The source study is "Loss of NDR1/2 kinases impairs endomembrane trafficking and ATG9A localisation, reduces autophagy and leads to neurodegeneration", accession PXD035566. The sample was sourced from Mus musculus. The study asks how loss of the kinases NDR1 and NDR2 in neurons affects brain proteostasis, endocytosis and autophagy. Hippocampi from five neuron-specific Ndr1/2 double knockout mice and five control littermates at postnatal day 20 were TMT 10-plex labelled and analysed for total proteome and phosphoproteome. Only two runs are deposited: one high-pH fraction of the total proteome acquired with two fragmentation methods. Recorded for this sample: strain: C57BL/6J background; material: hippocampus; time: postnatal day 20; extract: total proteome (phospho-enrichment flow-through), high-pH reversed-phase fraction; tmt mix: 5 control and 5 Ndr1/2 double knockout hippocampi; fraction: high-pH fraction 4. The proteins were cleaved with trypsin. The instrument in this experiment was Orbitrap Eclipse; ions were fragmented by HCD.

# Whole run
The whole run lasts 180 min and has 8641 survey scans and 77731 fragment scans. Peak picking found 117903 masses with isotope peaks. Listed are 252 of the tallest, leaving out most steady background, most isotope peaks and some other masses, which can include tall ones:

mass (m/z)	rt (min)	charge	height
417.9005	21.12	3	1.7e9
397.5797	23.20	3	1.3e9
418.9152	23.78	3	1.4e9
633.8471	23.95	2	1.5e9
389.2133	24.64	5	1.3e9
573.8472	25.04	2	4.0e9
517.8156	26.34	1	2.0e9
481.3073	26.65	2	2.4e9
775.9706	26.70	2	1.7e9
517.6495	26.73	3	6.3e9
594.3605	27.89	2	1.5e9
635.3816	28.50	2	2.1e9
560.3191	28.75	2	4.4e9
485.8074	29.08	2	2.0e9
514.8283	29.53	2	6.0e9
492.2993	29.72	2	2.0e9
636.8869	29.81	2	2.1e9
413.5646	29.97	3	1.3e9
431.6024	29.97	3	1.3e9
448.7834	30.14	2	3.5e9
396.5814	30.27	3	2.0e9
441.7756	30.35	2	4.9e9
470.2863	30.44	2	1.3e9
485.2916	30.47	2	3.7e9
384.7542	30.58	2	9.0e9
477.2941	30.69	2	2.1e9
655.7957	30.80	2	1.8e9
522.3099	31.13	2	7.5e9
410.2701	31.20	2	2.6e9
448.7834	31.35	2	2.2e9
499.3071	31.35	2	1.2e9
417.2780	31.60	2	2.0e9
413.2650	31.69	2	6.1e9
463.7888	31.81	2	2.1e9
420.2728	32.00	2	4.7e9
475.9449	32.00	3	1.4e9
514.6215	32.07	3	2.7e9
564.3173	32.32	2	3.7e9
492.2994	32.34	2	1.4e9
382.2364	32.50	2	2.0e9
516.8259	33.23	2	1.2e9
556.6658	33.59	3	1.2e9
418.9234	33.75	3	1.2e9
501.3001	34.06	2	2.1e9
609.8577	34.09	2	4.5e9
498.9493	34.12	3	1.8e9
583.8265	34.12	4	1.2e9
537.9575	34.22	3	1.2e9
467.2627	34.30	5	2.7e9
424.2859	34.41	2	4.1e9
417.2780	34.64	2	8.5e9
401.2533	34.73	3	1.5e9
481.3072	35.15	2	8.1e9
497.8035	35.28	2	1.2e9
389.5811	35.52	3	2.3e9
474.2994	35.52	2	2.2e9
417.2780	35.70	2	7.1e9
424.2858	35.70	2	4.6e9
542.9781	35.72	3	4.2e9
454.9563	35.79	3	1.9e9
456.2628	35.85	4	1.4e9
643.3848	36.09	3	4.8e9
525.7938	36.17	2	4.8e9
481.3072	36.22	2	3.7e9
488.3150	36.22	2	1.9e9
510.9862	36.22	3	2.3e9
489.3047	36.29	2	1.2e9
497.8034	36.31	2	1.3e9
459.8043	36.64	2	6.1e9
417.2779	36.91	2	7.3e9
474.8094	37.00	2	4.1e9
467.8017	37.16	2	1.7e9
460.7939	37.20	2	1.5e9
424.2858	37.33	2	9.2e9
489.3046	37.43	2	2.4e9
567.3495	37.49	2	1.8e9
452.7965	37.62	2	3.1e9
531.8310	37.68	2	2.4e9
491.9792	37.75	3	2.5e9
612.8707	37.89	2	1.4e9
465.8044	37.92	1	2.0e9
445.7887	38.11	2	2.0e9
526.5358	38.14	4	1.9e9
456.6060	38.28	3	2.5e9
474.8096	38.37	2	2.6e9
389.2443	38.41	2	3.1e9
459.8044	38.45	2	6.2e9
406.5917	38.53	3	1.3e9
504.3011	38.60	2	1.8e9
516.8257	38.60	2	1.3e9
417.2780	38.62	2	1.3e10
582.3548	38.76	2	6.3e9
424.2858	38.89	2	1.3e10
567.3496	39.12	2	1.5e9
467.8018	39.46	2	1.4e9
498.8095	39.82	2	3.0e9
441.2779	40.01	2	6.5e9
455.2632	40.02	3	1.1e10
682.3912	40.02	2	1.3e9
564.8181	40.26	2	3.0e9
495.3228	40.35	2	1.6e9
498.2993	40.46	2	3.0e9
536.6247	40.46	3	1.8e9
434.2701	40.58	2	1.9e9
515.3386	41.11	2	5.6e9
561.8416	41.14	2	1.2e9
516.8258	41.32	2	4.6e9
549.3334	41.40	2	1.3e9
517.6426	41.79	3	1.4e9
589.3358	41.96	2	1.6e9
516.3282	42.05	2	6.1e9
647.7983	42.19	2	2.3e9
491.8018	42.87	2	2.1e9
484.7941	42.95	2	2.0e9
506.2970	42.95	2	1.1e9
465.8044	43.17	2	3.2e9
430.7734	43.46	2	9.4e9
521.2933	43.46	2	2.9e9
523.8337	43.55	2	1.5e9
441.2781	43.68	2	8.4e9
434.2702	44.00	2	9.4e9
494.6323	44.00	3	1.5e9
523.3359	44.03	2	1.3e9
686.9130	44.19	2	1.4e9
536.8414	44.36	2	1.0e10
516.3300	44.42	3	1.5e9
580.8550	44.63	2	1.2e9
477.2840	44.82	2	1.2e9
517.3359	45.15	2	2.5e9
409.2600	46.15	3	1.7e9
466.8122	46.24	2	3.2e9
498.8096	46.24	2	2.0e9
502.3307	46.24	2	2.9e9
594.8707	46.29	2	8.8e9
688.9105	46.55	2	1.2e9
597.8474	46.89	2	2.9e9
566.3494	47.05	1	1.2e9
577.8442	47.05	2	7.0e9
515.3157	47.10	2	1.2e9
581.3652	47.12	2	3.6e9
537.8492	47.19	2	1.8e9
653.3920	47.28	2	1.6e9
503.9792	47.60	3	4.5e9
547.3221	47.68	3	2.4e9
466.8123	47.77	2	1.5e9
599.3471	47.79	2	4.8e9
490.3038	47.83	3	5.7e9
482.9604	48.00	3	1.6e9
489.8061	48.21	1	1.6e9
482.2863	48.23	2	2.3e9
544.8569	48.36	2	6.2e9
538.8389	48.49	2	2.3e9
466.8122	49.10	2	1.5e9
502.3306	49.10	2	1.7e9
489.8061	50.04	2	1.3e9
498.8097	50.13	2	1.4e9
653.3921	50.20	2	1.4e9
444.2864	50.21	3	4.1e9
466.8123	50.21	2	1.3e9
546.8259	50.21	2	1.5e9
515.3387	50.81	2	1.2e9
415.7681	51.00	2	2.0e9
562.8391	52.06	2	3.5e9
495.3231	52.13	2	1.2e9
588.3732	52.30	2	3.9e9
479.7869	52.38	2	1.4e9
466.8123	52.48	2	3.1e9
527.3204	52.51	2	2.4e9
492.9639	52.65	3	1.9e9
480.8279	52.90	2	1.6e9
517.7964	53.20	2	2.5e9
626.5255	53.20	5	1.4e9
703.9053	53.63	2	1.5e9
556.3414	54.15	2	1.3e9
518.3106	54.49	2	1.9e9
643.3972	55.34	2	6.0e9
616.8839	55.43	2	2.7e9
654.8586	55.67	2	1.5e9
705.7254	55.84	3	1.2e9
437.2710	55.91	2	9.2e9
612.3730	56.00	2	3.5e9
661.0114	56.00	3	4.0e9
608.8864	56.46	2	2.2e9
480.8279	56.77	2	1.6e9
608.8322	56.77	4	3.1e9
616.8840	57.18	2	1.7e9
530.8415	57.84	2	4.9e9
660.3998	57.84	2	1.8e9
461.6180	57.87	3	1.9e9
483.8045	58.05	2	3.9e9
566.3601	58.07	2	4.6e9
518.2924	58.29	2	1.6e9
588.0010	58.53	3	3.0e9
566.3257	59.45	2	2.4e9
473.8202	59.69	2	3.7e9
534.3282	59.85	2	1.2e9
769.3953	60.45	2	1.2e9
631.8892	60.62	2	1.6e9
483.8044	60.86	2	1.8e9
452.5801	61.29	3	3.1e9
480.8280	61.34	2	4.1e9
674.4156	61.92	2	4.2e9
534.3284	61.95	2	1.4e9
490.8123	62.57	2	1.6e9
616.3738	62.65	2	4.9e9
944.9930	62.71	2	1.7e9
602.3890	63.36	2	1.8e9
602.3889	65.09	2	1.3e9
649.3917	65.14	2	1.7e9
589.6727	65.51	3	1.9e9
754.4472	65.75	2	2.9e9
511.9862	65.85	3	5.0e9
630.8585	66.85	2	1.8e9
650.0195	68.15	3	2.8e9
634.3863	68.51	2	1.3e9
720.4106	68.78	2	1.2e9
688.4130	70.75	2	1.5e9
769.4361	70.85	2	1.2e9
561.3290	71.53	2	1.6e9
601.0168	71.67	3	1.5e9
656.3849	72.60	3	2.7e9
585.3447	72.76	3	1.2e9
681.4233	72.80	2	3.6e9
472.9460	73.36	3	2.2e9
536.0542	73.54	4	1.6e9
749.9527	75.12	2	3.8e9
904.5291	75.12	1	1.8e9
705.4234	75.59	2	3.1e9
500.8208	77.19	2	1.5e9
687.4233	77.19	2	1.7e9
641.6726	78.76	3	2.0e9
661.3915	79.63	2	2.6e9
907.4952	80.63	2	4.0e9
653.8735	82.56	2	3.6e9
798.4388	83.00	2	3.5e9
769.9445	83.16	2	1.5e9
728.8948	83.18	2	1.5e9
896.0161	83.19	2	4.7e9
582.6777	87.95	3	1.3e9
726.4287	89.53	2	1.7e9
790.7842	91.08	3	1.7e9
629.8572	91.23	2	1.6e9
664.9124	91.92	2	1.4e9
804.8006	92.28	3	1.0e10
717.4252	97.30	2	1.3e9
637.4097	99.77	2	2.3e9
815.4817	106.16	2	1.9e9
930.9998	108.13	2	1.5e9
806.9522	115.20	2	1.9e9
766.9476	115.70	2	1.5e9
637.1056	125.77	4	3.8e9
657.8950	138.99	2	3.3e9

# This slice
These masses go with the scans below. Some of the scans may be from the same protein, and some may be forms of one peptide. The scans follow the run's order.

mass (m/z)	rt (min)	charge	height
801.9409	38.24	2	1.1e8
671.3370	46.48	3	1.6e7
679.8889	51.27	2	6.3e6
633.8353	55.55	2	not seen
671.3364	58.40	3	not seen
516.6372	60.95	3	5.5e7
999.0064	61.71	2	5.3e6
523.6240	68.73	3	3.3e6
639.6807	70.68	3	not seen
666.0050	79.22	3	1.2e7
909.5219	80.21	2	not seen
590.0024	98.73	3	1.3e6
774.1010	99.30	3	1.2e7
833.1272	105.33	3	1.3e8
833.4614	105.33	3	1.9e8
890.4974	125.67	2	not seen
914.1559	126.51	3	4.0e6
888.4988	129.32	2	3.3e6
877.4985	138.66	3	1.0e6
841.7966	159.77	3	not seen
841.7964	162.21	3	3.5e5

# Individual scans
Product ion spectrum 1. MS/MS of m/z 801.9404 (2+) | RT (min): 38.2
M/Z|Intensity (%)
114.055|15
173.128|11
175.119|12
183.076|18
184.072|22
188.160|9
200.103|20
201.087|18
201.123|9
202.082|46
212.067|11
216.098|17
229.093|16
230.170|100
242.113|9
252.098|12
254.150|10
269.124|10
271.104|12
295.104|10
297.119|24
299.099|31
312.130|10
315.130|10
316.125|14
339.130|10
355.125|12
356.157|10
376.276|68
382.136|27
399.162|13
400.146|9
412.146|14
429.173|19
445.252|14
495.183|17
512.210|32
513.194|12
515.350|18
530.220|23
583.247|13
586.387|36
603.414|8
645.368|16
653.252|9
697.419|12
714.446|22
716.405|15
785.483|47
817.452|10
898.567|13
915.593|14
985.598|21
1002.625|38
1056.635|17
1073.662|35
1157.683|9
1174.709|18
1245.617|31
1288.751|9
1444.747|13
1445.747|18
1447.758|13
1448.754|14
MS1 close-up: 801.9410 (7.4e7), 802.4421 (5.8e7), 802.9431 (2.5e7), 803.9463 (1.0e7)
Candidate: [+42.0106]-ASNNTASIAQARK[+229.1629] (confidence 0.99)
Source protein: Guanine nucleotide-binding protein G(I)/G(S)/G(O) subunit gamma-2 (Gng2, P63213)
Matched peaks: 376.28 is y1, 603.41 is y3, 915.59 is y6, 1002.63 is y7, 1073.66 is y8, 1174.71 is y9, 1288.75 is y10, 114.06 is b1, 201.09 is b2, 315.13 is b3, 429.17 is b4, 530.22 is b5, 515.35 is y2-17, 586.39 is y3-17, 714.45 is y4-17, 785.48 is y5-17, 898.57 is y6-17, 985.60 is y7-17, 1056.64 is y8-17, 1157.68 is y9-17, 183.08 is b2-18, 297.12 is b3-18, 412.15 is b4-17, 512.21 is b5-18, 513.19 is b5-17, 583.25 is b6-18, 173.13 is int. SI-28, 184.07 is int. SN-18, 200.10 is int. AQ, 201.12 is int. SI, 202.08 is int. SN, 216.10 is int. NT, 229.09 is int. NN, 316.13 is int. SNN, 230.17 is whole tag

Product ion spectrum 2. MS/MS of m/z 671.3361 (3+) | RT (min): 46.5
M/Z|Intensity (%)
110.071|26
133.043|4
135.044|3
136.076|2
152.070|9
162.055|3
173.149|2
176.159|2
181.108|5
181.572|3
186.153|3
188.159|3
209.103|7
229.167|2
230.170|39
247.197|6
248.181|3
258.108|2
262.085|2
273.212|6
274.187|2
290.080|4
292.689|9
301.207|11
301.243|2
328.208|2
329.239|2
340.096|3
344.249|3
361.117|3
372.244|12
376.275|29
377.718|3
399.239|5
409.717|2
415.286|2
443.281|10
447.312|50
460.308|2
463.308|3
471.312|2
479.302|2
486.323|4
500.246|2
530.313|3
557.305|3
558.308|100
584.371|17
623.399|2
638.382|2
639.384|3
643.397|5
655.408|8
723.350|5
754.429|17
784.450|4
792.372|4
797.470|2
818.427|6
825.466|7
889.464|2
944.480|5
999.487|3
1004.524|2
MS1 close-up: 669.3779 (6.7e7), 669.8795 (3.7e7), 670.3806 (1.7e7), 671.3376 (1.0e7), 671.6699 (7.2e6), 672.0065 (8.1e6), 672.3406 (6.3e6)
Candidate: unknown

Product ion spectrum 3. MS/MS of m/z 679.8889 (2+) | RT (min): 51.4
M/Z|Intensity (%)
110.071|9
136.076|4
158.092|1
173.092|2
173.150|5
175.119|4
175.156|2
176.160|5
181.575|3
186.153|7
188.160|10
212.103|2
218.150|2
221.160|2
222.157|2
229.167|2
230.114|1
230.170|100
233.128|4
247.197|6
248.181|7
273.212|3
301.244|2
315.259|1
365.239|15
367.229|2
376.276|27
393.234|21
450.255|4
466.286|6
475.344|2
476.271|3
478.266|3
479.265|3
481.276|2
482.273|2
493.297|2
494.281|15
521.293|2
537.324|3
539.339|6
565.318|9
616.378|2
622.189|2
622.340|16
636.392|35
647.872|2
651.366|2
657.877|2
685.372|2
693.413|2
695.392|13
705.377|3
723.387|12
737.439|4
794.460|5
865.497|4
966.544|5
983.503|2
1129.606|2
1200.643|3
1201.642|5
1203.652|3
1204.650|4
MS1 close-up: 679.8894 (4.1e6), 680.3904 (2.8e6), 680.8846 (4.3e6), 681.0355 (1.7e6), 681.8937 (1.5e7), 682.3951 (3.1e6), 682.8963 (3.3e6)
Candidate: [+229.1629]-YTAGTPYK[+229.1629] (confidence 0.99)
Source protein: Protein FAM168A (Fam168a, Q8BGZ2)
Matched peaks: 376.28 is y1, 539.34 is y2, 636.39 is y3, 737.44 is y4, 794.46 is y5, 865.50 is y6, 966.54 is y7, 393.23 is b1, 494.28 is b2, 565.32 is b3, 622.34 is b4, 723.39 is b5, 983.50 is b7, 476.27 is b2-18, 705.38 is b5-18, 365.24 is a1, 466.29 is a2, 537.32 is a3, 695.39 is a5, 173.09 is int. TA, 212.10 is int. TAG-18, 230.11 is int. TAG, 136.08 is imm. Y, 230.17 is whole tag

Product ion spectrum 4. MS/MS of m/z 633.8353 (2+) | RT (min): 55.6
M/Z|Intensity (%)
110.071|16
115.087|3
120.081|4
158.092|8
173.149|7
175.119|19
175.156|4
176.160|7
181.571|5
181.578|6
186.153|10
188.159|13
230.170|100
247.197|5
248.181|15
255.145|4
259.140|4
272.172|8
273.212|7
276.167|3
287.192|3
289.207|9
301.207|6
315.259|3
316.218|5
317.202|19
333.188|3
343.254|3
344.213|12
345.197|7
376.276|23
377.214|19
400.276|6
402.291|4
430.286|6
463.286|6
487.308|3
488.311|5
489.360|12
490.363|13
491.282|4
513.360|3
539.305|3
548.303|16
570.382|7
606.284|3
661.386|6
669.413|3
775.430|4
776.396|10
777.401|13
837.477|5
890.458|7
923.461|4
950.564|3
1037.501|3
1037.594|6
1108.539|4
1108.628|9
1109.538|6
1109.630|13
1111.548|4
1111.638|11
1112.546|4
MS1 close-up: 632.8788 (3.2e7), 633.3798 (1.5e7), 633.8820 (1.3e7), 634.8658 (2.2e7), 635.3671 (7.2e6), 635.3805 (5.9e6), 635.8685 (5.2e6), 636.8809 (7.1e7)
Candidate: [+229.1629]-NFGIGGDTTR (confidence 0.99)
Source protein: Platelet-activating factor acetylhydrolase IB subunit alpha2 (Pafah1b2, Q61206)
Matched peaks: 175.12 is y1, 276.17 is y2, 377.21 is y3, 606.28 is y6, 776.40 is y8, 923.46 is y9, 344.21 is b1, 491.28 is b2, 548.30 is b3, 661.39 is b4, 775.43 is b6, 890.46 is b7, 158.09 is y1-17, 259.14 is y2-17, 316.22 is a1, 463.29 is a2, 120.08 is imm. F, 230.17 is whole tag

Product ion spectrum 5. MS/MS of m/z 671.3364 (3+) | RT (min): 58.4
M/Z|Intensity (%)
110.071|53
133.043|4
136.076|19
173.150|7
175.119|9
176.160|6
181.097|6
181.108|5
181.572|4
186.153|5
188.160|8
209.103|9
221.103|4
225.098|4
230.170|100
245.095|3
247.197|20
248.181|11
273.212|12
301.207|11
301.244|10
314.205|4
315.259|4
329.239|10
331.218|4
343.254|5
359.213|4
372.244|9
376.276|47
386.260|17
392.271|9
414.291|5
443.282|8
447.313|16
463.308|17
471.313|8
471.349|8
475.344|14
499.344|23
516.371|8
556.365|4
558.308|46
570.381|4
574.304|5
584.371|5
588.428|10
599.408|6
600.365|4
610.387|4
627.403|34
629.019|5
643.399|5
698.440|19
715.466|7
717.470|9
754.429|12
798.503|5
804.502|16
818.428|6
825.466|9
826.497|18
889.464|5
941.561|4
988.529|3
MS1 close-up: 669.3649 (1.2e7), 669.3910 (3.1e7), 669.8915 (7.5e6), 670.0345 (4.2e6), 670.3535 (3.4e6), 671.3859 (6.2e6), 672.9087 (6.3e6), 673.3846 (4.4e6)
Candidate: [+229.1629]-AAADLM[+15.9949]AYC[+57.0215]EAH[+15.9949]AK[+229.1629] (confidence 0.60); or something unlisted (confidence 0.40)
Source protein: Guanine nucleotide-binding protein G(I)/G(S)/G(O) subunit gamma-2 (Gng2, P63213), if the peptide is right
Matched peaks: 376.28 is y1, 447.31 is y2, 600.37 is y3, 301.21 is b1, 372.24 is b2, 443.28 is b3, 558.31 is b4, 818.43 is b6, 889.46 is b7, 754.43 is b6-64, 825.47 is b7-64, 988.53 is b8-64, 273.21 is a1, 110.07 is imm. H, 133.04 is imm. C(cam), 136.08 is imm. Y, 230.17 is whole tag

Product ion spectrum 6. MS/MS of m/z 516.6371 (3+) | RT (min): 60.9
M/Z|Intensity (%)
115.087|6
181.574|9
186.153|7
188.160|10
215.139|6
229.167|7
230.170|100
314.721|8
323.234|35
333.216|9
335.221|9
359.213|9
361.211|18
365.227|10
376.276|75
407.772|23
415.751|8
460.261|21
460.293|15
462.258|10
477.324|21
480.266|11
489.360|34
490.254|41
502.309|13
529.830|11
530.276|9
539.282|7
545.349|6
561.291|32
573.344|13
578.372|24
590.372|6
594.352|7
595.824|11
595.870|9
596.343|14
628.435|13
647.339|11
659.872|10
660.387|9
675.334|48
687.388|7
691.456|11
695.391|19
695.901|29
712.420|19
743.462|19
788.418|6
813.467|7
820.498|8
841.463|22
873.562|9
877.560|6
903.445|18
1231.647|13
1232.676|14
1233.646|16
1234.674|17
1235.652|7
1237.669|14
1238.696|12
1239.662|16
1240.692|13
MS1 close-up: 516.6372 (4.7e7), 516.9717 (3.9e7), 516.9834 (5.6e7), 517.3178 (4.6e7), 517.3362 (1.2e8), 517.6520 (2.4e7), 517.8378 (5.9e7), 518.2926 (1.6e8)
Candidate: [+229.1629]-MEANIDRIK[+229.1629] (confidence 0.99)
Source protein: Guanine nucleotide-binding protein G(I)/G(S)/G(O) subunit gamma-2 (Gng2, P63213)
Matched peaks: 376.28 is y1, 489.36 is y2, 323.23 is y3^2+, 529.83 is y7^2+, 594.35 is y8^2+, 361.21 is b1, 490.25 is b2, 561.29 is b3, 675.33 is b4, 788.42 is b5, 903.45 is b6, 530.28 is b7^2+, 628.44 is y3-17, 314.72 is y3-17^2+, 743.46 is y4-17, 333.22 is a1, 462.26 is a2, 647.34 is a4, 230.17 is whole tag
Likely interfering peptide: [+229.1629]-ETIRELTTK[+229.1629], charge 3, m/z 516.98; its peaks: 460.26 is b2, 477.32 is y2, 573.34 is b3, 578.37 is y3, 691.46 is y4, 820.50 is y5

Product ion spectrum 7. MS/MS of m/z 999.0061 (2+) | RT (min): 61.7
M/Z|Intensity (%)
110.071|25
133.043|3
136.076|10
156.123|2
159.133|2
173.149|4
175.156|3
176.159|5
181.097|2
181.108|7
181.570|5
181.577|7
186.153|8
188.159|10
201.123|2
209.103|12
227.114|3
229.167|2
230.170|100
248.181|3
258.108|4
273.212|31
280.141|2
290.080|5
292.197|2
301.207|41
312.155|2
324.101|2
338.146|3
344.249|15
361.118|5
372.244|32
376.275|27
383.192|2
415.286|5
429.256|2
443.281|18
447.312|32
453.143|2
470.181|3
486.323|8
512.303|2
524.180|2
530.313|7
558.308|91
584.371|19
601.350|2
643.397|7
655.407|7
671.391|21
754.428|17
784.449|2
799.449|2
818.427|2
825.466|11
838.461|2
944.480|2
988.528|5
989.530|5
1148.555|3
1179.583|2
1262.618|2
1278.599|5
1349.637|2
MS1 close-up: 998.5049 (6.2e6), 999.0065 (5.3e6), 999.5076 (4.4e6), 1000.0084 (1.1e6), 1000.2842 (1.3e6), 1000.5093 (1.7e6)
Candidate: [+229.1629]-AAADLM[+15.9949]AYC[+57.0215]EAHAK[+229.1629] with an M+1 precursor (confidence 0.99)
Source protein: Guanine nucleotide-binding protein G(I)/G(S)/G(O) subunit gamma-2 (Gng2, P63213)
Matched peaks: 376.28 is y1, 447.31 is y2, 584.37 is y3, 655.41 is y4, 784.45 is y5, 944.48 is y6, 301.21 is b1, 372.24 is b2, 443.28 is b3, 558.31 is b4, 671.39 is b5, 818.43 is b6, 754.43 is b6-64, 825.47 is b7-64, 988.53 is b8-64, 1148.56 is b9-64, 273.21 is a1, 344.25 is a2, 415.29 is a3, 530.31 is a4, 643.40 is a5, 181.11 is int. AH-28, 209.10 is int. AH, 258.11 is int. AAD, 280.14 is int. AHA, 290.08 is int. C[+57.0215]E, 324.10 is int. YC[+57.0215], 338.15 is int. EAH, 361.12 is int. C[+57.0215]EA, 453.14 is int. YC[+57.0215]E, 524.18 is int. AYC[+57.0215]E, 110.07 is imm. H, 133.04 is imm. C(cam), 136.08 is imm. Y, 230.17 is whole tag, 989.53 is b8-64 isotope

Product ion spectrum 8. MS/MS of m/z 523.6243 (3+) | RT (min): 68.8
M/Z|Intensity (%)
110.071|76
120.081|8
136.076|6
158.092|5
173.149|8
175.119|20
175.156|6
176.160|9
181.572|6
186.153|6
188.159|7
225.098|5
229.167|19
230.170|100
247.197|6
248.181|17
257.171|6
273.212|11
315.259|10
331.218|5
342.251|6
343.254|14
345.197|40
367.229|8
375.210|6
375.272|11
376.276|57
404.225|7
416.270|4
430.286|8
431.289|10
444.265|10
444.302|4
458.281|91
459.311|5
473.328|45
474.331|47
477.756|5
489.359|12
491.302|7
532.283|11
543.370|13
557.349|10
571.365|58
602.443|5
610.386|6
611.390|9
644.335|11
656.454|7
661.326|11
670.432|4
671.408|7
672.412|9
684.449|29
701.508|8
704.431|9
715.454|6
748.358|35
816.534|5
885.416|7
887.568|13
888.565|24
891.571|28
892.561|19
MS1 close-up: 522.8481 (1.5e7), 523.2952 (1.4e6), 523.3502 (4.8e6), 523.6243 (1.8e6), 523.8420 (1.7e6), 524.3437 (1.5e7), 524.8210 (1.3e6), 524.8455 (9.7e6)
Candidate: [+229.1629]-LDLLHSEQSAAR (confidence 0.99)
Source protein: Golgin subfamily A member 4 (Golga4, Q91VW5)
Matched peaks: 175.12 is y1, 404.23 is y4, 532.28 is y5, 661.33 is y6, 748.36 is y7, 885.42 is y8, 343.25 is b1, 458.28 is b2, 571.37 is b3, 684.45 is b4, 158.09 is y1-17, 315.26 is a1, 430.29 is a2, 543.37 is a3, 656.45 is a4, 110.07 is imm. H, 230.17 is whole tag

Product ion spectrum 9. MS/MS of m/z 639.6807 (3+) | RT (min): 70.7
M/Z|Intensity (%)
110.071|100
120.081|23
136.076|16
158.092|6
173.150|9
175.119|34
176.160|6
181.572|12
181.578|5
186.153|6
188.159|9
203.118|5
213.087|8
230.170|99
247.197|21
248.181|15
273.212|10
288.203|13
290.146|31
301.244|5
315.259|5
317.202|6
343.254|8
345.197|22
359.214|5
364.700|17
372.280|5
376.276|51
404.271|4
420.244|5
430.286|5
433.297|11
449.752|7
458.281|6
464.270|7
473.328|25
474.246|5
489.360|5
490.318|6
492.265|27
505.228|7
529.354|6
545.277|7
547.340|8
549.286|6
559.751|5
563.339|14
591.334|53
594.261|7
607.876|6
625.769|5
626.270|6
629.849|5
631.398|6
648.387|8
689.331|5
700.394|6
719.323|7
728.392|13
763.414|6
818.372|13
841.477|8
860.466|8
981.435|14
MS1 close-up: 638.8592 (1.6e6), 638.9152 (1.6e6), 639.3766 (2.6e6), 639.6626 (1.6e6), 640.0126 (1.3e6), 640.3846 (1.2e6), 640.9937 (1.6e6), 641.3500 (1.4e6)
Candidate: no confident match

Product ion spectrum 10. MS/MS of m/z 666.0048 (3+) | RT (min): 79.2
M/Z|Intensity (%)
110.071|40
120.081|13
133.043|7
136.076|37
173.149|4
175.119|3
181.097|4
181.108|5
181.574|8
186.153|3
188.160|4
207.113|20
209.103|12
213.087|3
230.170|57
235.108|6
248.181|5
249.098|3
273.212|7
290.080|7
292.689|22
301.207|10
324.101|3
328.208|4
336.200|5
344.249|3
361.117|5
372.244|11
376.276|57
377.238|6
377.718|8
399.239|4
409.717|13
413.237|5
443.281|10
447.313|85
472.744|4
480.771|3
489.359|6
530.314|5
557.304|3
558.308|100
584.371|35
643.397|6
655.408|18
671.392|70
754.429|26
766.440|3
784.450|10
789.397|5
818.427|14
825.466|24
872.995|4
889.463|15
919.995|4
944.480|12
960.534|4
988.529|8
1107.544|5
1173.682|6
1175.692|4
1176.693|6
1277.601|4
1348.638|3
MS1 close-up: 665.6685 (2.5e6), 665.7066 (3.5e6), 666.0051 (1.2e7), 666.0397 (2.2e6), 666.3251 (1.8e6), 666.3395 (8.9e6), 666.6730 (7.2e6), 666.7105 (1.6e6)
Candidate: [+229.1629]-AAADLM[+15.9949]AYC[+57.0215]EAHAK[+229.1629] (confidence 0.99)
Source protein: Guanine nucleotide-binding protein G(I)/G(S)/G(O) subunit gamma-2 (Gng2, P63213)
Matched peaks: 376.28 is y1, 447.31 is y2, 584.37 is y3, 292.69 is y3^2+, 655.41 is y4, 328.21 is y4^2+, 784.45 is y5, 944.48 is y6, 472.74 is y6^2+, 1107.54 is y7, 301.21 is b1, 372.24 is b2, 443.28 is b3, 558.31 is b4, 671.39 is b5, 818.43 is b6, 889.46 is b7, 766.44 is y5-18, 754.43 is b6-64, 825.47 is b7-64, 988.53 is b8-64, 1277.60 is b10-64, 1348.64 is b11-64, 273.21 is a1, 344.25 is a2, 530.31 is a4, 643.40 is a5, 181.11 is int. AH-28, 207.11 is int. AY-28, 209.10 is int. AH, 235.11 is int. AY, 290.08 is int. C[+57.0215]E, 324.10 is int. YC[+57.0215], 361.12 is int. C[+57.0215]EA, 110.07 is imm. H, 133.04 is imm. C(cam), 136.08 is imm. Y, 230.17 is whole tag

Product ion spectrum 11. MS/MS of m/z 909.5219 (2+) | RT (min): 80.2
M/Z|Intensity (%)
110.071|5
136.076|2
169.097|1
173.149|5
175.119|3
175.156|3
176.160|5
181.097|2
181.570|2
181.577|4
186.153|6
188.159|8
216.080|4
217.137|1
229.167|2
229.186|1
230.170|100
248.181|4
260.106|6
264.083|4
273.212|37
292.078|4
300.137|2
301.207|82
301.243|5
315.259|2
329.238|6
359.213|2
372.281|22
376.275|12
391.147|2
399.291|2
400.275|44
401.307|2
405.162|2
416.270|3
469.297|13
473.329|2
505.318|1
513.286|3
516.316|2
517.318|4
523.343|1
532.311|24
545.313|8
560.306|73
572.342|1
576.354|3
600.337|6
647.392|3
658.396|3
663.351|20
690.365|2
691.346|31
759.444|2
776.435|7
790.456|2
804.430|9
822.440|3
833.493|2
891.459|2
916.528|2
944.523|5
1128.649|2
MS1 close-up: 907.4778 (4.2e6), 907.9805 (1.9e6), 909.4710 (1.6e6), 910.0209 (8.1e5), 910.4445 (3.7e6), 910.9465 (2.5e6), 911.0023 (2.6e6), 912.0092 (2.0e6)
Candidate: [+229.1629]-VSELTGQVQAAEK[+229.1629] (confidence 0.90)
Source protein: Golgin subfamily A member 4 (Golga4, Q91VW5)
Matched peaks: 376.28 is y1, 505.32 is y2, 576.35 is y3, 647.39 is y4, 329.24 is b1, 416.27 is b2, 545.31 is b3, 658.40 is b4, 759.44 is b5, 944.52 is b7, 301.24 is a1, 517.32 is a3, 916.53 is a7, 230.17 is whole tag

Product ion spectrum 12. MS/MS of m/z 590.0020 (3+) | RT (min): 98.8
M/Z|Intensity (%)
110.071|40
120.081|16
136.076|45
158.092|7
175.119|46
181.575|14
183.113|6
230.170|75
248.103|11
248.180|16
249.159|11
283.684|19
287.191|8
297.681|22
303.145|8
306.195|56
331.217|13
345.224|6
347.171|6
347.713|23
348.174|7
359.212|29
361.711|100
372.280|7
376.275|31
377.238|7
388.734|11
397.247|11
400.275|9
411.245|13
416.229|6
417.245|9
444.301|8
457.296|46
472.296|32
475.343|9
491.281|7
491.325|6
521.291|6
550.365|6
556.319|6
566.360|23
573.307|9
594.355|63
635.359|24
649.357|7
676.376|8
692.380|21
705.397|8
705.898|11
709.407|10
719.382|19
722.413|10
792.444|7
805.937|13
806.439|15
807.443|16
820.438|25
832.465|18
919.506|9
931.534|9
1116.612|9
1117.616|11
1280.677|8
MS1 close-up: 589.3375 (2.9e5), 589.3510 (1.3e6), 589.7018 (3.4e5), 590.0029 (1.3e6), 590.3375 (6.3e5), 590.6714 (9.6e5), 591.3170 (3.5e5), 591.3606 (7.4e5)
Candidate: [+229.1629]-ELYGQVLYRLER (confidence 0.99)
Source protein: Signal recognition particle subunit SRP72 (Srp72, F8VQC1)
Matched peaks: 175.12 is y1, 417.25 is y3, 705.40 is y11^2+, 359.21 is b1, 472.30 is b2, 635.36 is b3, 692.38 is b4, 820.44 is b5, 919.51 is b6, 676.38 is b9^2+, 158.09 is y1-17, 556.32 is y4-17, 719.38 is y5-17, 832.47 is y6-17, 931.53 is y7-17, 1116.61 is y9-17, 331.22 is a1, 444.30 is a2, 792.44 is a5, 136.08 is imm. Y, 230.17 is whole tag, 705.90 is y11^2+ isotope, 1117.62 is y9-17 isotope

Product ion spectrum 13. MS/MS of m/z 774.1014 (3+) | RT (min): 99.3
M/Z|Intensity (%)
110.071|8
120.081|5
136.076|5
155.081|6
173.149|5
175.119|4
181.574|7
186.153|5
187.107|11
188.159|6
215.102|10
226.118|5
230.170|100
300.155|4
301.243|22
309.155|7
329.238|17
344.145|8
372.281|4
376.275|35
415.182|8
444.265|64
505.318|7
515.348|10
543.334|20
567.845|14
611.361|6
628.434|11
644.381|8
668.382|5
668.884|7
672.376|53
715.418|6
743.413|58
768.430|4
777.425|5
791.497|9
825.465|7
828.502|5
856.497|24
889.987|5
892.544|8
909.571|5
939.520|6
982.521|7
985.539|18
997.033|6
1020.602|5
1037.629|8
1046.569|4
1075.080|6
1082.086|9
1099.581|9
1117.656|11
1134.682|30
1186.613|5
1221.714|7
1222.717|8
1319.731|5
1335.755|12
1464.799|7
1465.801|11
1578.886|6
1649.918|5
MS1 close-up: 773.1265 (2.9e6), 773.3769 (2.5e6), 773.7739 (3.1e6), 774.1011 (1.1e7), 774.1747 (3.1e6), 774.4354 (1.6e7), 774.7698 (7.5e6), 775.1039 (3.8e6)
Candidate: [+229.1629]-VDVEALENSPGATYIRK[+229.1629] (confidence 0.99)
Source protein: Signal recognition particle subunit SRP72 (Srp72, F8VQC1)
Matched peaks: 376.28 is y1, 909.57 is y5, 1037.63 is y7, 1134.68 is y8, 567.85 is y8^2+, 1221.71 is y9, 611.36 is y9^2+, 1335.76 is y10, 668.38 is y10^2+, 1464.80 is y11, 329.24 is b1, 444.27 is b2, 543.33 is b3, 672.38 is b4, 743.41 is b5, 856.50 is b6, 985.54 is b7, 1099.58 is b8, 1186.61 is b9, 628.43 is y3-17, 791.50 is y4-17, 892.54 is y5-17, 1020.60 is y7-17, 1117.66 is y8-17, 301.24 is a1, 644.38 is a4, 715.42 is a5, 828.50 is a6, 768.43 is precursor-17^3+, 155.08 is int. PG, 187.11 is int. DV-28, 215.10 is int. DV, 226.12 is int. PGA, 300.16 is int. VEA, 344.15 is int. DVE, 415.18 is int. DVEA, 136.08 is imm. Y, 230.17 is whole tag, 668.88 is y10^2+ isotope, 1222.72 is y9 isotope, 1465.80 is y11 isotope

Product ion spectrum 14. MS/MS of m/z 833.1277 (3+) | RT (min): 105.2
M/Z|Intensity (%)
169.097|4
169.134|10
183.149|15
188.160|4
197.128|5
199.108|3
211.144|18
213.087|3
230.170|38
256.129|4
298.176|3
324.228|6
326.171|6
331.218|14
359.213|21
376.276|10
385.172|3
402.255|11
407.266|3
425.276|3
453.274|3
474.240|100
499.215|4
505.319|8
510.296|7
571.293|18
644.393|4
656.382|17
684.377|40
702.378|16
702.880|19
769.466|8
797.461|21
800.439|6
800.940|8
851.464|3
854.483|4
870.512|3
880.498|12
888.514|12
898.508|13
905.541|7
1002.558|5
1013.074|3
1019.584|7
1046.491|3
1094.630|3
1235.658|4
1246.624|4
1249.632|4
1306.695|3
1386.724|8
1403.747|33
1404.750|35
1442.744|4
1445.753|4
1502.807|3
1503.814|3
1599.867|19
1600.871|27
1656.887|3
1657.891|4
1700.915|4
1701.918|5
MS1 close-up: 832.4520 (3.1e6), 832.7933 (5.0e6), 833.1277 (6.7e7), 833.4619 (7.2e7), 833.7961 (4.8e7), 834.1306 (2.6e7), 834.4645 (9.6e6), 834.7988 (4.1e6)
Candidate: [+229.1629]-EDPLLTPVPASENPFREK[+229.1629] (confidence 0.99)
Source protein: Guanine nucleotide-binding protein G(I)/G(S)/G(O) subunit gamma-2 (Gng2, P63213)
Matched peaks: 376.28 is y1, 505.32 is y2, 905.54 is y5, 453.27 is y5^2+, 1019.58 is y6, 510.30 is y6^2+, 1235.66 is y8, 1306.70 is y9, 1403.75 is y10, 702.38 is y10^2+, 1502.81 is y11, 1599.87 is y12, 800.44 is y12^2+, 1700.92 is y13, 359.21 is b1, 474.24 is b2, 571.29 is b3, 684.38 is b4, 797.46 is b5, 898.51 is b6, 1094.63 is b8, 644.39 is y3-17, 888.51 is y5-17, 1002.56 is y6-17, 1386.72 is y10-17, 880.50 is b6-18, 656.38 is a4, 769.47 is a5, 870.51 is a6, 169.10 is int. PA, 169.13 is int. PV-28, 183.15 is int. PL-28, 197.13 is int. PV, 199.11 is int. TP, 211.14 is int. PL, 213.09 is int. DP, 256.13 is int. PAS, 298.18 is int. TPV, 324.23 is int. PLL, 326.17 is int. DPL, 385.17 is int. PASE, 425.28 is int. PLLT, 499.22 is int. PASEN, 230.17 is whole tag, 702.88 is y10^2+ isotope, 800.94 is y12^2+ isotope, 1404.75 is y10 isotope, 1503.81 is y11 isotope, 1600.87 is y12 isotope, 1701.92 is y13 isotope

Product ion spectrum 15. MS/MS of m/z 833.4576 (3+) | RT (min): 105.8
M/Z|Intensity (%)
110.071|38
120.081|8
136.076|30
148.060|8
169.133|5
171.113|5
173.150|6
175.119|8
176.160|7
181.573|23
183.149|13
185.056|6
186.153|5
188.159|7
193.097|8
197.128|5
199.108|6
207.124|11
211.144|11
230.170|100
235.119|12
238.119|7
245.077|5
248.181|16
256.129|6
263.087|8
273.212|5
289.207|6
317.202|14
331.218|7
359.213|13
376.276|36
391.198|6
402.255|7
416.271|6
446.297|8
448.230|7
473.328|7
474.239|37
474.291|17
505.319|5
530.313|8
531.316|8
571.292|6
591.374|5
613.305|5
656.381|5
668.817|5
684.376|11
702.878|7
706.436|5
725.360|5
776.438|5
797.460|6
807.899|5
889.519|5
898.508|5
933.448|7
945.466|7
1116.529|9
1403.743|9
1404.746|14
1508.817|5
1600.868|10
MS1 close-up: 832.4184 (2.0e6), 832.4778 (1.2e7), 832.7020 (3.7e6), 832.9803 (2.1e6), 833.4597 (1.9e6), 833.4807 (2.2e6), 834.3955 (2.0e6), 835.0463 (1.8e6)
Against scan 14, the neutral mass is about 0.99 Da heavier. Recurring here: scan 14's b1, b2, b3, b4, b5, b6, y1 and y2.
Candidate: [+229.1629]-EDPLLTPVPASEN[+0.9840]PFREK[+229.1629] (confidence 0.50); or [+229.1629]-EDPLLTPVPASENPFREK[+229.1629] with an M+1 precursor (confidence 0.05); or something unlisted (confidence 0.45)
Source protein: Guanine nucleotide-binding protein G(I)/G(S)/G(O) subunit gamma-2 (Gng2, P63213), if the peptide is right
Matched peaks, taking the likeliest candidate: 376.28 is y1, 505.32 is y2, 359.21 is b1, 474.24 is b2, 571.29 is b3, 684.38 is b4, 797.46 is b5, 898.51 is b6, 656.38 is a4, 238.12 is int. PAS-18, 256.13 is int. PAS, 120.08 is imm. F, 230.17 is whole tag

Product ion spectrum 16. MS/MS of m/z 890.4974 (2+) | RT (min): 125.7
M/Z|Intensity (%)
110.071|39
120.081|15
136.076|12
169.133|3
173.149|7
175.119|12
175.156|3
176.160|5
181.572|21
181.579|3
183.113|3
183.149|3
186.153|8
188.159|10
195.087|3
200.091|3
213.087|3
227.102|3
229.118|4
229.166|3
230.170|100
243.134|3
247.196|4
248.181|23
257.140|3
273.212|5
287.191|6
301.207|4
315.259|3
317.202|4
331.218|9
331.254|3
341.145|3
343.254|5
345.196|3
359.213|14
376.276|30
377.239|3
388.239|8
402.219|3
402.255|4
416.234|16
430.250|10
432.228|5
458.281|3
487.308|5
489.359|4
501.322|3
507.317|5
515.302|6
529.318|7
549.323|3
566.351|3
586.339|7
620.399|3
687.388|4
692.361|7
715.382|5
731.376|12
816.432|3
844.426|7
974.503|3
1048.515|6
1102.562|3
Candidate: [+229.1629]-EAVSDLEQLW[+3.9949]K[+229.1629] (confidence 0.90)
Source protein: Signal recognition particle subunit SRP72 (Srp72, F8VQC1)
Matched peaks: 376.28 is y1, 566.35 is y2, 359.21 is b1, 430.25 is b2, 529.32 is b3, 731.38 is b5, 549.32 is y2-17, 331.22 is a1, 402.26 is a2, 501.32 is a3, 230.17 is whole tag

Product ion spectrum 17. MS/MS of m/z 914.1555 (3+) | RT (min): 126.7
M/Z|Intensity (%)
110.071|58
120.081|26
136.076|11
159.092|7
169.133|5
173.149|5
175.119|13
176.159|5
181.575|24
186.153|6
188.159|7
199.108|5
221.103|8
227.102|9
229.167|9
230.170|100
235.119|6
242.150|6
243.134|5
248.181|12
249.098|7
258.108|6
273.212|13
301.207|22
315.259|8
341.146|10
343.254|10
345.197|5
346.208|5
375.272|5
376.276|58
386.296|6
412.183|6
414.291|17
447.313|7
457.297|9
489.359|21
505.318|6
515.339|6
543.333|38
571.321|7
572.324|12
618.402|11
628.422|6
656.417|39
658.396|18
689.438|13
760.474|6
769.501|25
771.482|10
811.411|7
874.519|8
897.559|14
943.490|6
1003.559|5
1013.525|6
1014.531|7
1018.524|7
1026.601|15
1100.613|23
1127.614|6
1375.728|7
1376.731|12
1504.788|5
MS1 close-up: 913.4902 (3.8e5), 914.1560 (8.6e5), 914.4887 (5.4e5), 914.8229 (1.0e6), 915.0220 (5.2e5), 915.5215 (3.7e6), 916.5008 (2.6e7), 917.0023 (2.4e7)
Candidate: [+229.1629]-AIELLQEFSDQHPENAAEIK[+229.1629] (confidence 0.99)
Source protein: Signal recognition particle subunit SRP72 (Srp72, F8VQC1)
Matched peaks: 376.28 is y1, 489.36 is y2, 618.40 is y3, 689.44 is y4, 760.47 is y5, 874.52 is y6, 1003.56 is y7, 1100.61 is y8, 301.21 is b1, 414.29 is b2, 543.33 is b3, 656.42 is b4, 769.50 is b5, 897.56 is b6, 1026.60 is b7, 1375.73 is b10, 273.21 is a1, 386.30 is a2, 515.34 is a3, 628.42 is a4, 199.11 is int. PE-28, 227.10 is int. PE, 235.12 is int. HP, 242.15 is int. LQ, 243.13 is int. IE, 258.11 is int. QE, 341.15 is int. PEN, 412.18 is int. PENA, 110.07 is imm. H, 120.08 is imm. F, 230.17 is whole tag

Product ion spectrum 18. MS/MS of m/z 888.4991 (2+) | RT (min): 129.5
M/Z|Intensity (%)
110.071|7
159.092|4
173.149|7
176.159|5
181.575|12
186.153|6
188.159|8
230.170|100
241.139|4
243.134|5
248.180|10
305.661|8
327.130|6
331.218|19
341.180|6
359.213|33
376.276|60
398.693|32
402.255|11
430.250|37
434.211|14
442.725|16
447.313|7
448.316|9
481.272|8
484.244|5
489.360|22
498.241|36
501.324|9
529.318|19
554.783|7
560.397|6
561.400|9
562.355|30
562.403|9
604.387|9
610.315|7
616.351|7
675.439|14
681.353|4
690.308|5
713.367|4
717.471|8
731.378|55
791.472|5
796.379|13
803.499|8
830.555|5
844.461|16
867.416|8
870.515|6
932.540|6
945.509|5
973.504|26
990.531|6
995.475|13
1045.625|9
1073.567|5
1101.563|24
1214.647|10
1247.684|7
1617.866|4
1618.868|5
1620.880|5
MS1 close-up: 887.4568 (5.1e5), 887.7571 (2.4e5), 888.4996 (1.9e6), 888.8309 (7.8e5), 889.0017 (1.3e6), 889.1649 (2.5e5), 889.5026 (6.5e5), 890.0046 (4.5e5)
Against scan 16, the neutral mass is about 4.00 Da lighter. Recurring here: scan 16's b1, b2, b3, b5 and y1. Moved by the same mass: scan 16's y2 to 562.36.
Candidate: [+229.1629]-EAVSDLEQLWK[+229.1629] (confidence 0.99)
Source protein: Signal recognition particle subunit SRP72 (Srp72, F8VQC1)
Matched peaks: 376.28 is y1, 562.36 is y2, 675.44 is y3, 803.50 is y4, 932.54 is y5, 1045.63 is y6, 1247.68 is y8, 359.21 is b1, 430.25 is b2, 529.32 is b3, 616.35 is b4, 731.38 is b5, 844.46 is b6, 973.50 is b7, 1101.56 is b8, 1214.65 is b9, 713.37 is b5-18, 331.22 is a1, 402.26 is a2, 501.32 is a3, 945.51 is a7, 1073.57 is a8, 243.13 is int. LE, 159.09 is imm. W, 230.17 is whole tag

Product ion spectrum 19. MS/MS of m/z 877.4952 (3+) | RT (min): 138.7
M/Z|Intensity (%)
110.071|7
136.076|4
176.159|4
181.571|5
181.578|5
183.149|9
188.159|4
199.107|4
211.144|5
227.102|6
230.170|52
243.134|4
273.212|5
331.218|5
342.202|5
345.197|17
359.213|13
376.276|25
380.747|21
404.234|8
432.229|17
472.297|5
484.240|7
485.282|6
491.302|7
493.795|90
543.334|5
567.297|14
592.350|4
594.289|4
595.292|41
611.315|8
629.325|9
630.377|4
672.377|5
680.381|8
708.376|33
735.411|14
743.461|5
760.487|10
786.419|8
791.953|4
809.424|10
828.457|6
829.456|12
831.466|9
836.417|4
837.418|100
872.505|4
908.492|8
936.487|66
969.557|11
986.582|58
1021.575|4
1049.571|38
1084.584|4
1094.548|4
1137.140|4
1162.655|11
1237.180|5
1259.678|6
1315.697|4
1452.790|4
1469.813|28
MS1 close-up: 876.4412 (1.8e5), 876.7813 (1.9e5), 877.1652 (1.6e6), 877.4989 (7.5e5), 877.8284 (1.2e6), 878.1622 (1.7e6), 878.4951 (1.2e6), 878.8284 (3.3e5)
Candidate: [+229.1629]-ELAENINAVTLLREELSEK[+229.1629] with an M+1 precursor (confidence 0.20); or [+229.1629]-ELAENIN[+0.9840]AVTLLREELSEK[+229.1629] (confidence 0.05); or something unlisted (confidence 0.75)
Source protein: Golgin subfamily A member 4 (Golga4, Q91VW5), if the peptide is right
Matched peaks, taking the likeliest candidate: 376.28 is y1, 592.35 is y3, 359.21 is b1, 472.30 is b2, 543.33 is b3, 672.38 is b4, 786.42 is b5, 1084.58 is b8, 331.22 is a1, 230.17 is whole tag

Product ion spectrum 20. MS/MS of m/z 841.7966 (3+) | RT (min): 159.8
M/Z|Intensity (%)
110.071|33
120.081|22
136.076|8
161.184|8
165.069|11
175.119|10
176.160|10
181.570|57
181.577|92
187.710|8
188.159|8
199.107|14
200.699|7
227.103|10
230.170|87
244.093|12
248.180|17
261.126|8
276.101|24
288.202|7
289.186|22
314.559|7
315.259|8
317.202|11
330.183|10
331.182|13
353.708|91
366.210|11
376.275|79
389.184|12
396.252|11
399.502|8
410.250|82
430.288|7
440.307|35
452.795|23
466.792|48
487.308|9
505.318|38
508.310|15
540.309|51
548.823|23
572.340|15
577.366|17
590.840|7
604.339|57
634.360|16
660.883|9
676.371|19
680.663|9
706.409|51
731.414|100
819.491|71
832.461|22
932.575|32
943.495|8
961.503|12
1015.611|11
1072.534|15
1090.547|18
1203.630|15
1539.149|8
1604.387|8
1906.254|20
Candidate: [+229.1629]-PLHELIM[+15.9949]QLLEETPEEK[+229.1629] (confidence 0.99)
Source protein: Platelet-activating factor acetylhydrolase IB subunit alpha2 (Pafah1b2, Q61206)
Matched peaks: 376.28 is y1, 505.32 is y2, 634.36 is y3, 731.41 is y4, 366.21 is y4^2+, 832.46 is y5, 961.50 is y6, 1090.55 is y7, 1203.63 is y8, 440.31 is b2, 577.37 is b3, 289.19 is b3^2+, 706.41 is b4, 353.71 is b4^2+, 819.49 is b5, 410.25 is b5^2+, 932.58 is b6, 466.79 is b6^2+, 540.31 is b7^2+, 604.34 is b8^2+, 660.88 is b9^2+, 487.31 is y2-18, 943.50 is y6-18, 1072.53 is y7-18, 1015.61 is b7-64, 199.11 is int. TP, 227.10 is int. PE, 261.13 is int. IM[+15.9949], 276.10 is int. M[+15.9949]Q, 389.18 is int. IM[+15.9949]Q, 110.07 is imm. H, 230.17 is whole tag

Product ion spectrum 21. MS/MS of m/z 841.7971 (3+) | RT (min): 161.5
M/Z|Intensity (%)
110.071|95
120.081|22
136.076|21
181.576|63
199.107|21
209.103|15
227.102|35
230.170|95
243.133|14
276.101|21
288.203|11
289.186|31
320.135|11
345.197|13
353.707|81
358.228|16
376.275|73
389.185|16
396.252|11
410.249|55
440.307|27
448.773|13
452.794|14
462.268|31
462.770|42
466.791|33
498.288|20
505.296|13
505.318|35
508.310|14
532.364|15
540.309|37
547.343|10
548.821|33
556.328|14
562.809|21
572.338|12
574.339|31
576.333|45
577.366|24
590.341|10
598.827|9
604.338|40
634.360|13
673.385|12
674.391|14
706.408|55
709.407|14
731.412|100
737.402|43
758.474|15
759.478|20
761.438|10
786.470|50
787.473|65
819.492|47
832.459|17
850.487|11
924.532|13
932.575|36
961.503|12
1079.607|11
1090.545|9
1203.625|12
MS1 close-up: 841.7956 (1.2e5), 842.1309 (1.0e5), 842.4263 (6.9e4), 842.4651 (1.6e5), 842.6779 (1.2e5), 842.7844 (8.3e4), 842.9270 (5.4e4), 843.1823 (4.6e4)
The same precursor as scan 20, but 2 min later. The peaks in common include that scan's y1, y2, y3, y4, y5, y6, y7 and y8.
Candidate: [+229.1629]-PLHELIM[+15.9949]QLLEETPEEK[+229.1629] (confidence 0.99)
Source protein: Platelet-activating factor acetylhydrolase IB subunit alpha2 (Pafah1b2, Q61206)
Matched peaks: 376.28 is y1, 505.32 is y2, 634.36 is y3, 731.41 is y4, 832.46 is y5, 961.50 is y6, 1090.55 is y7, 1203.63 is y8, 440.31 is b2, 577.37 is b3, 289.19 is b3^2+, 706.41 is b4, 353.71 is b4^2+, 819.49 is b5, 410.25 is b5^2+, 932.58 is b6, 466.79 is b6^2+, 1079.61 is b7, 540.31 is b7^2+, 604.34 is b8^2+, 199.11 is int. TP, 227.10 is int. PE, 243.13 is int. EL, 276.10 is int. M[+15.9949]Q, 389.19 is int. IM[+15.9949]Q, 110.07 is imm. H, 230.17 is whole tag

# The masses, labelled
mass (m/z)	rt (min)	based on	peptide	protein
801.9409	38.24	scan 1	[+42.0106]-ASNNTASIAQARK[+229.1629]	Gng2
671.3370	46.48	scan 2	no label	-
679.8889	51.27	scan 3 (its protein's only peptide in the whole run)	[+229.1629]-YTAGTPYK[+229.1629]	Fam168a (rests on one peptide)
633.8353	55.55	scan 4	[+229.1629]-NFGIGGDTTR	Pafah1b2
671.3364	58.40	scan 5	[+229.1629]-AAADLM[+15.9949]AYC[+57.0215]EAH[+15.9949]AK[+229.1629] (uncertain)	Gng2, if the peptide is right
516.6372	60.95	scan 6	[+229.1629]-MEANIDRIK[+229.1629]	Gng2
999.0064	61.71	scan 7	[+229.1629]-AAADLM[+15.9949]AYC[+57.0215]EAHAK[+229.1629] with an M+1 precursor	Gng2
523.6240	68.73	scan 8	[+229.1629]-LDLLHSEQSAAR	Golga4
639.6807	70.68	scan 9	no label	-
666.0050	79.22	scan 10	[+229.1629]-AAADLM[+15.9949]AYC[+57.0215]EAHAK[+229.1629]	Gng2
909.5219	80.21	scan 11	[+229.1629]-VSELTGQVQAAEK[+229.1629]	Golga4
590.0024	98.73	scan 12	[+229.1629]-ELYGQVLYRLER	Srp72
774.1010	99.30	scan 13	[+229.1629]-VDVEALENSPGATYIRK[+229.1629]	Srp72
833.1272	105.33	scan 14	[+229.1629]-EDPLLTPVPASENPFREK[+229.1629]	Gng2
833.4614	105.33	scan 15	[+229.1629]-EDPLLTPVPASEN[+0.9840]PFREK[+229.1629] (uncertain)	Gng2, if the peptide is right
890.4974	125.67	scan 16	[+229.1629]-EAVSDLEQLW[+3.9949]K[+229.1629]	Srp72
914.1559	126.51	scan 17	[+229.1629]-AIELLQEFSDQHPENAAEIK[+229.1629]	Srp72
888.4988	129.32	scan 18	[+229.1629]-EAVSDLEQLWK[+229.1629]	Srp72
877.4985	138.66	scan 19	[+229.1629]-ELAENINAVTLLREELSEK[+229.1629] with an M+1 precursor (only a guess)	Golga4, if the peptide is right
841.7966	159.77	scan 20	[+229.1629]-PLHELIM[+15.9949]QLLEETPEEK[+229.1629]	Pafah1b2
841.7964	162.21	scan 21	[+229.1629]-PLHELIM[+15.9949]QLLEETPEEK[+229.1629]	Pafah1b2

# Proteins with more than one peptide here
- Scans 1, 6, 7, 10 and 14: 4 peptides of Guanine nucleotide-binding protein G(I)/G(S)/G(O) subunit gamma-2 (Gng2, P63213). These scans cover residues 2-14, 21-29 and 33-64 of its 71 residues. Scans 5 and 15 may belong here too.
- Scans 4, 20 and 21: 2 peptides of Platelet-activating factor acetylhydrolase IB subunit alpha2 (Pafah1b2, Q61206). These scans cover residues 70-79 and 208-224 of its 229 residues.
- Scans 8 and 11: 2 peptides of Golgin subfamily A member 4 (Golga4, Q91VW5). These scans cover residues 820-831 and 1186-1198 of its 2238 residues. Scan 19 may belong here too.
- Scans 12, 13, 16, 17 and 18: 4 peptides of Signal recognition particle subunit SRP72 (Srp72, F8VQC1). These scans cover residues 113-124, 357-376, 465-475 and 516-532 of its 671 residues.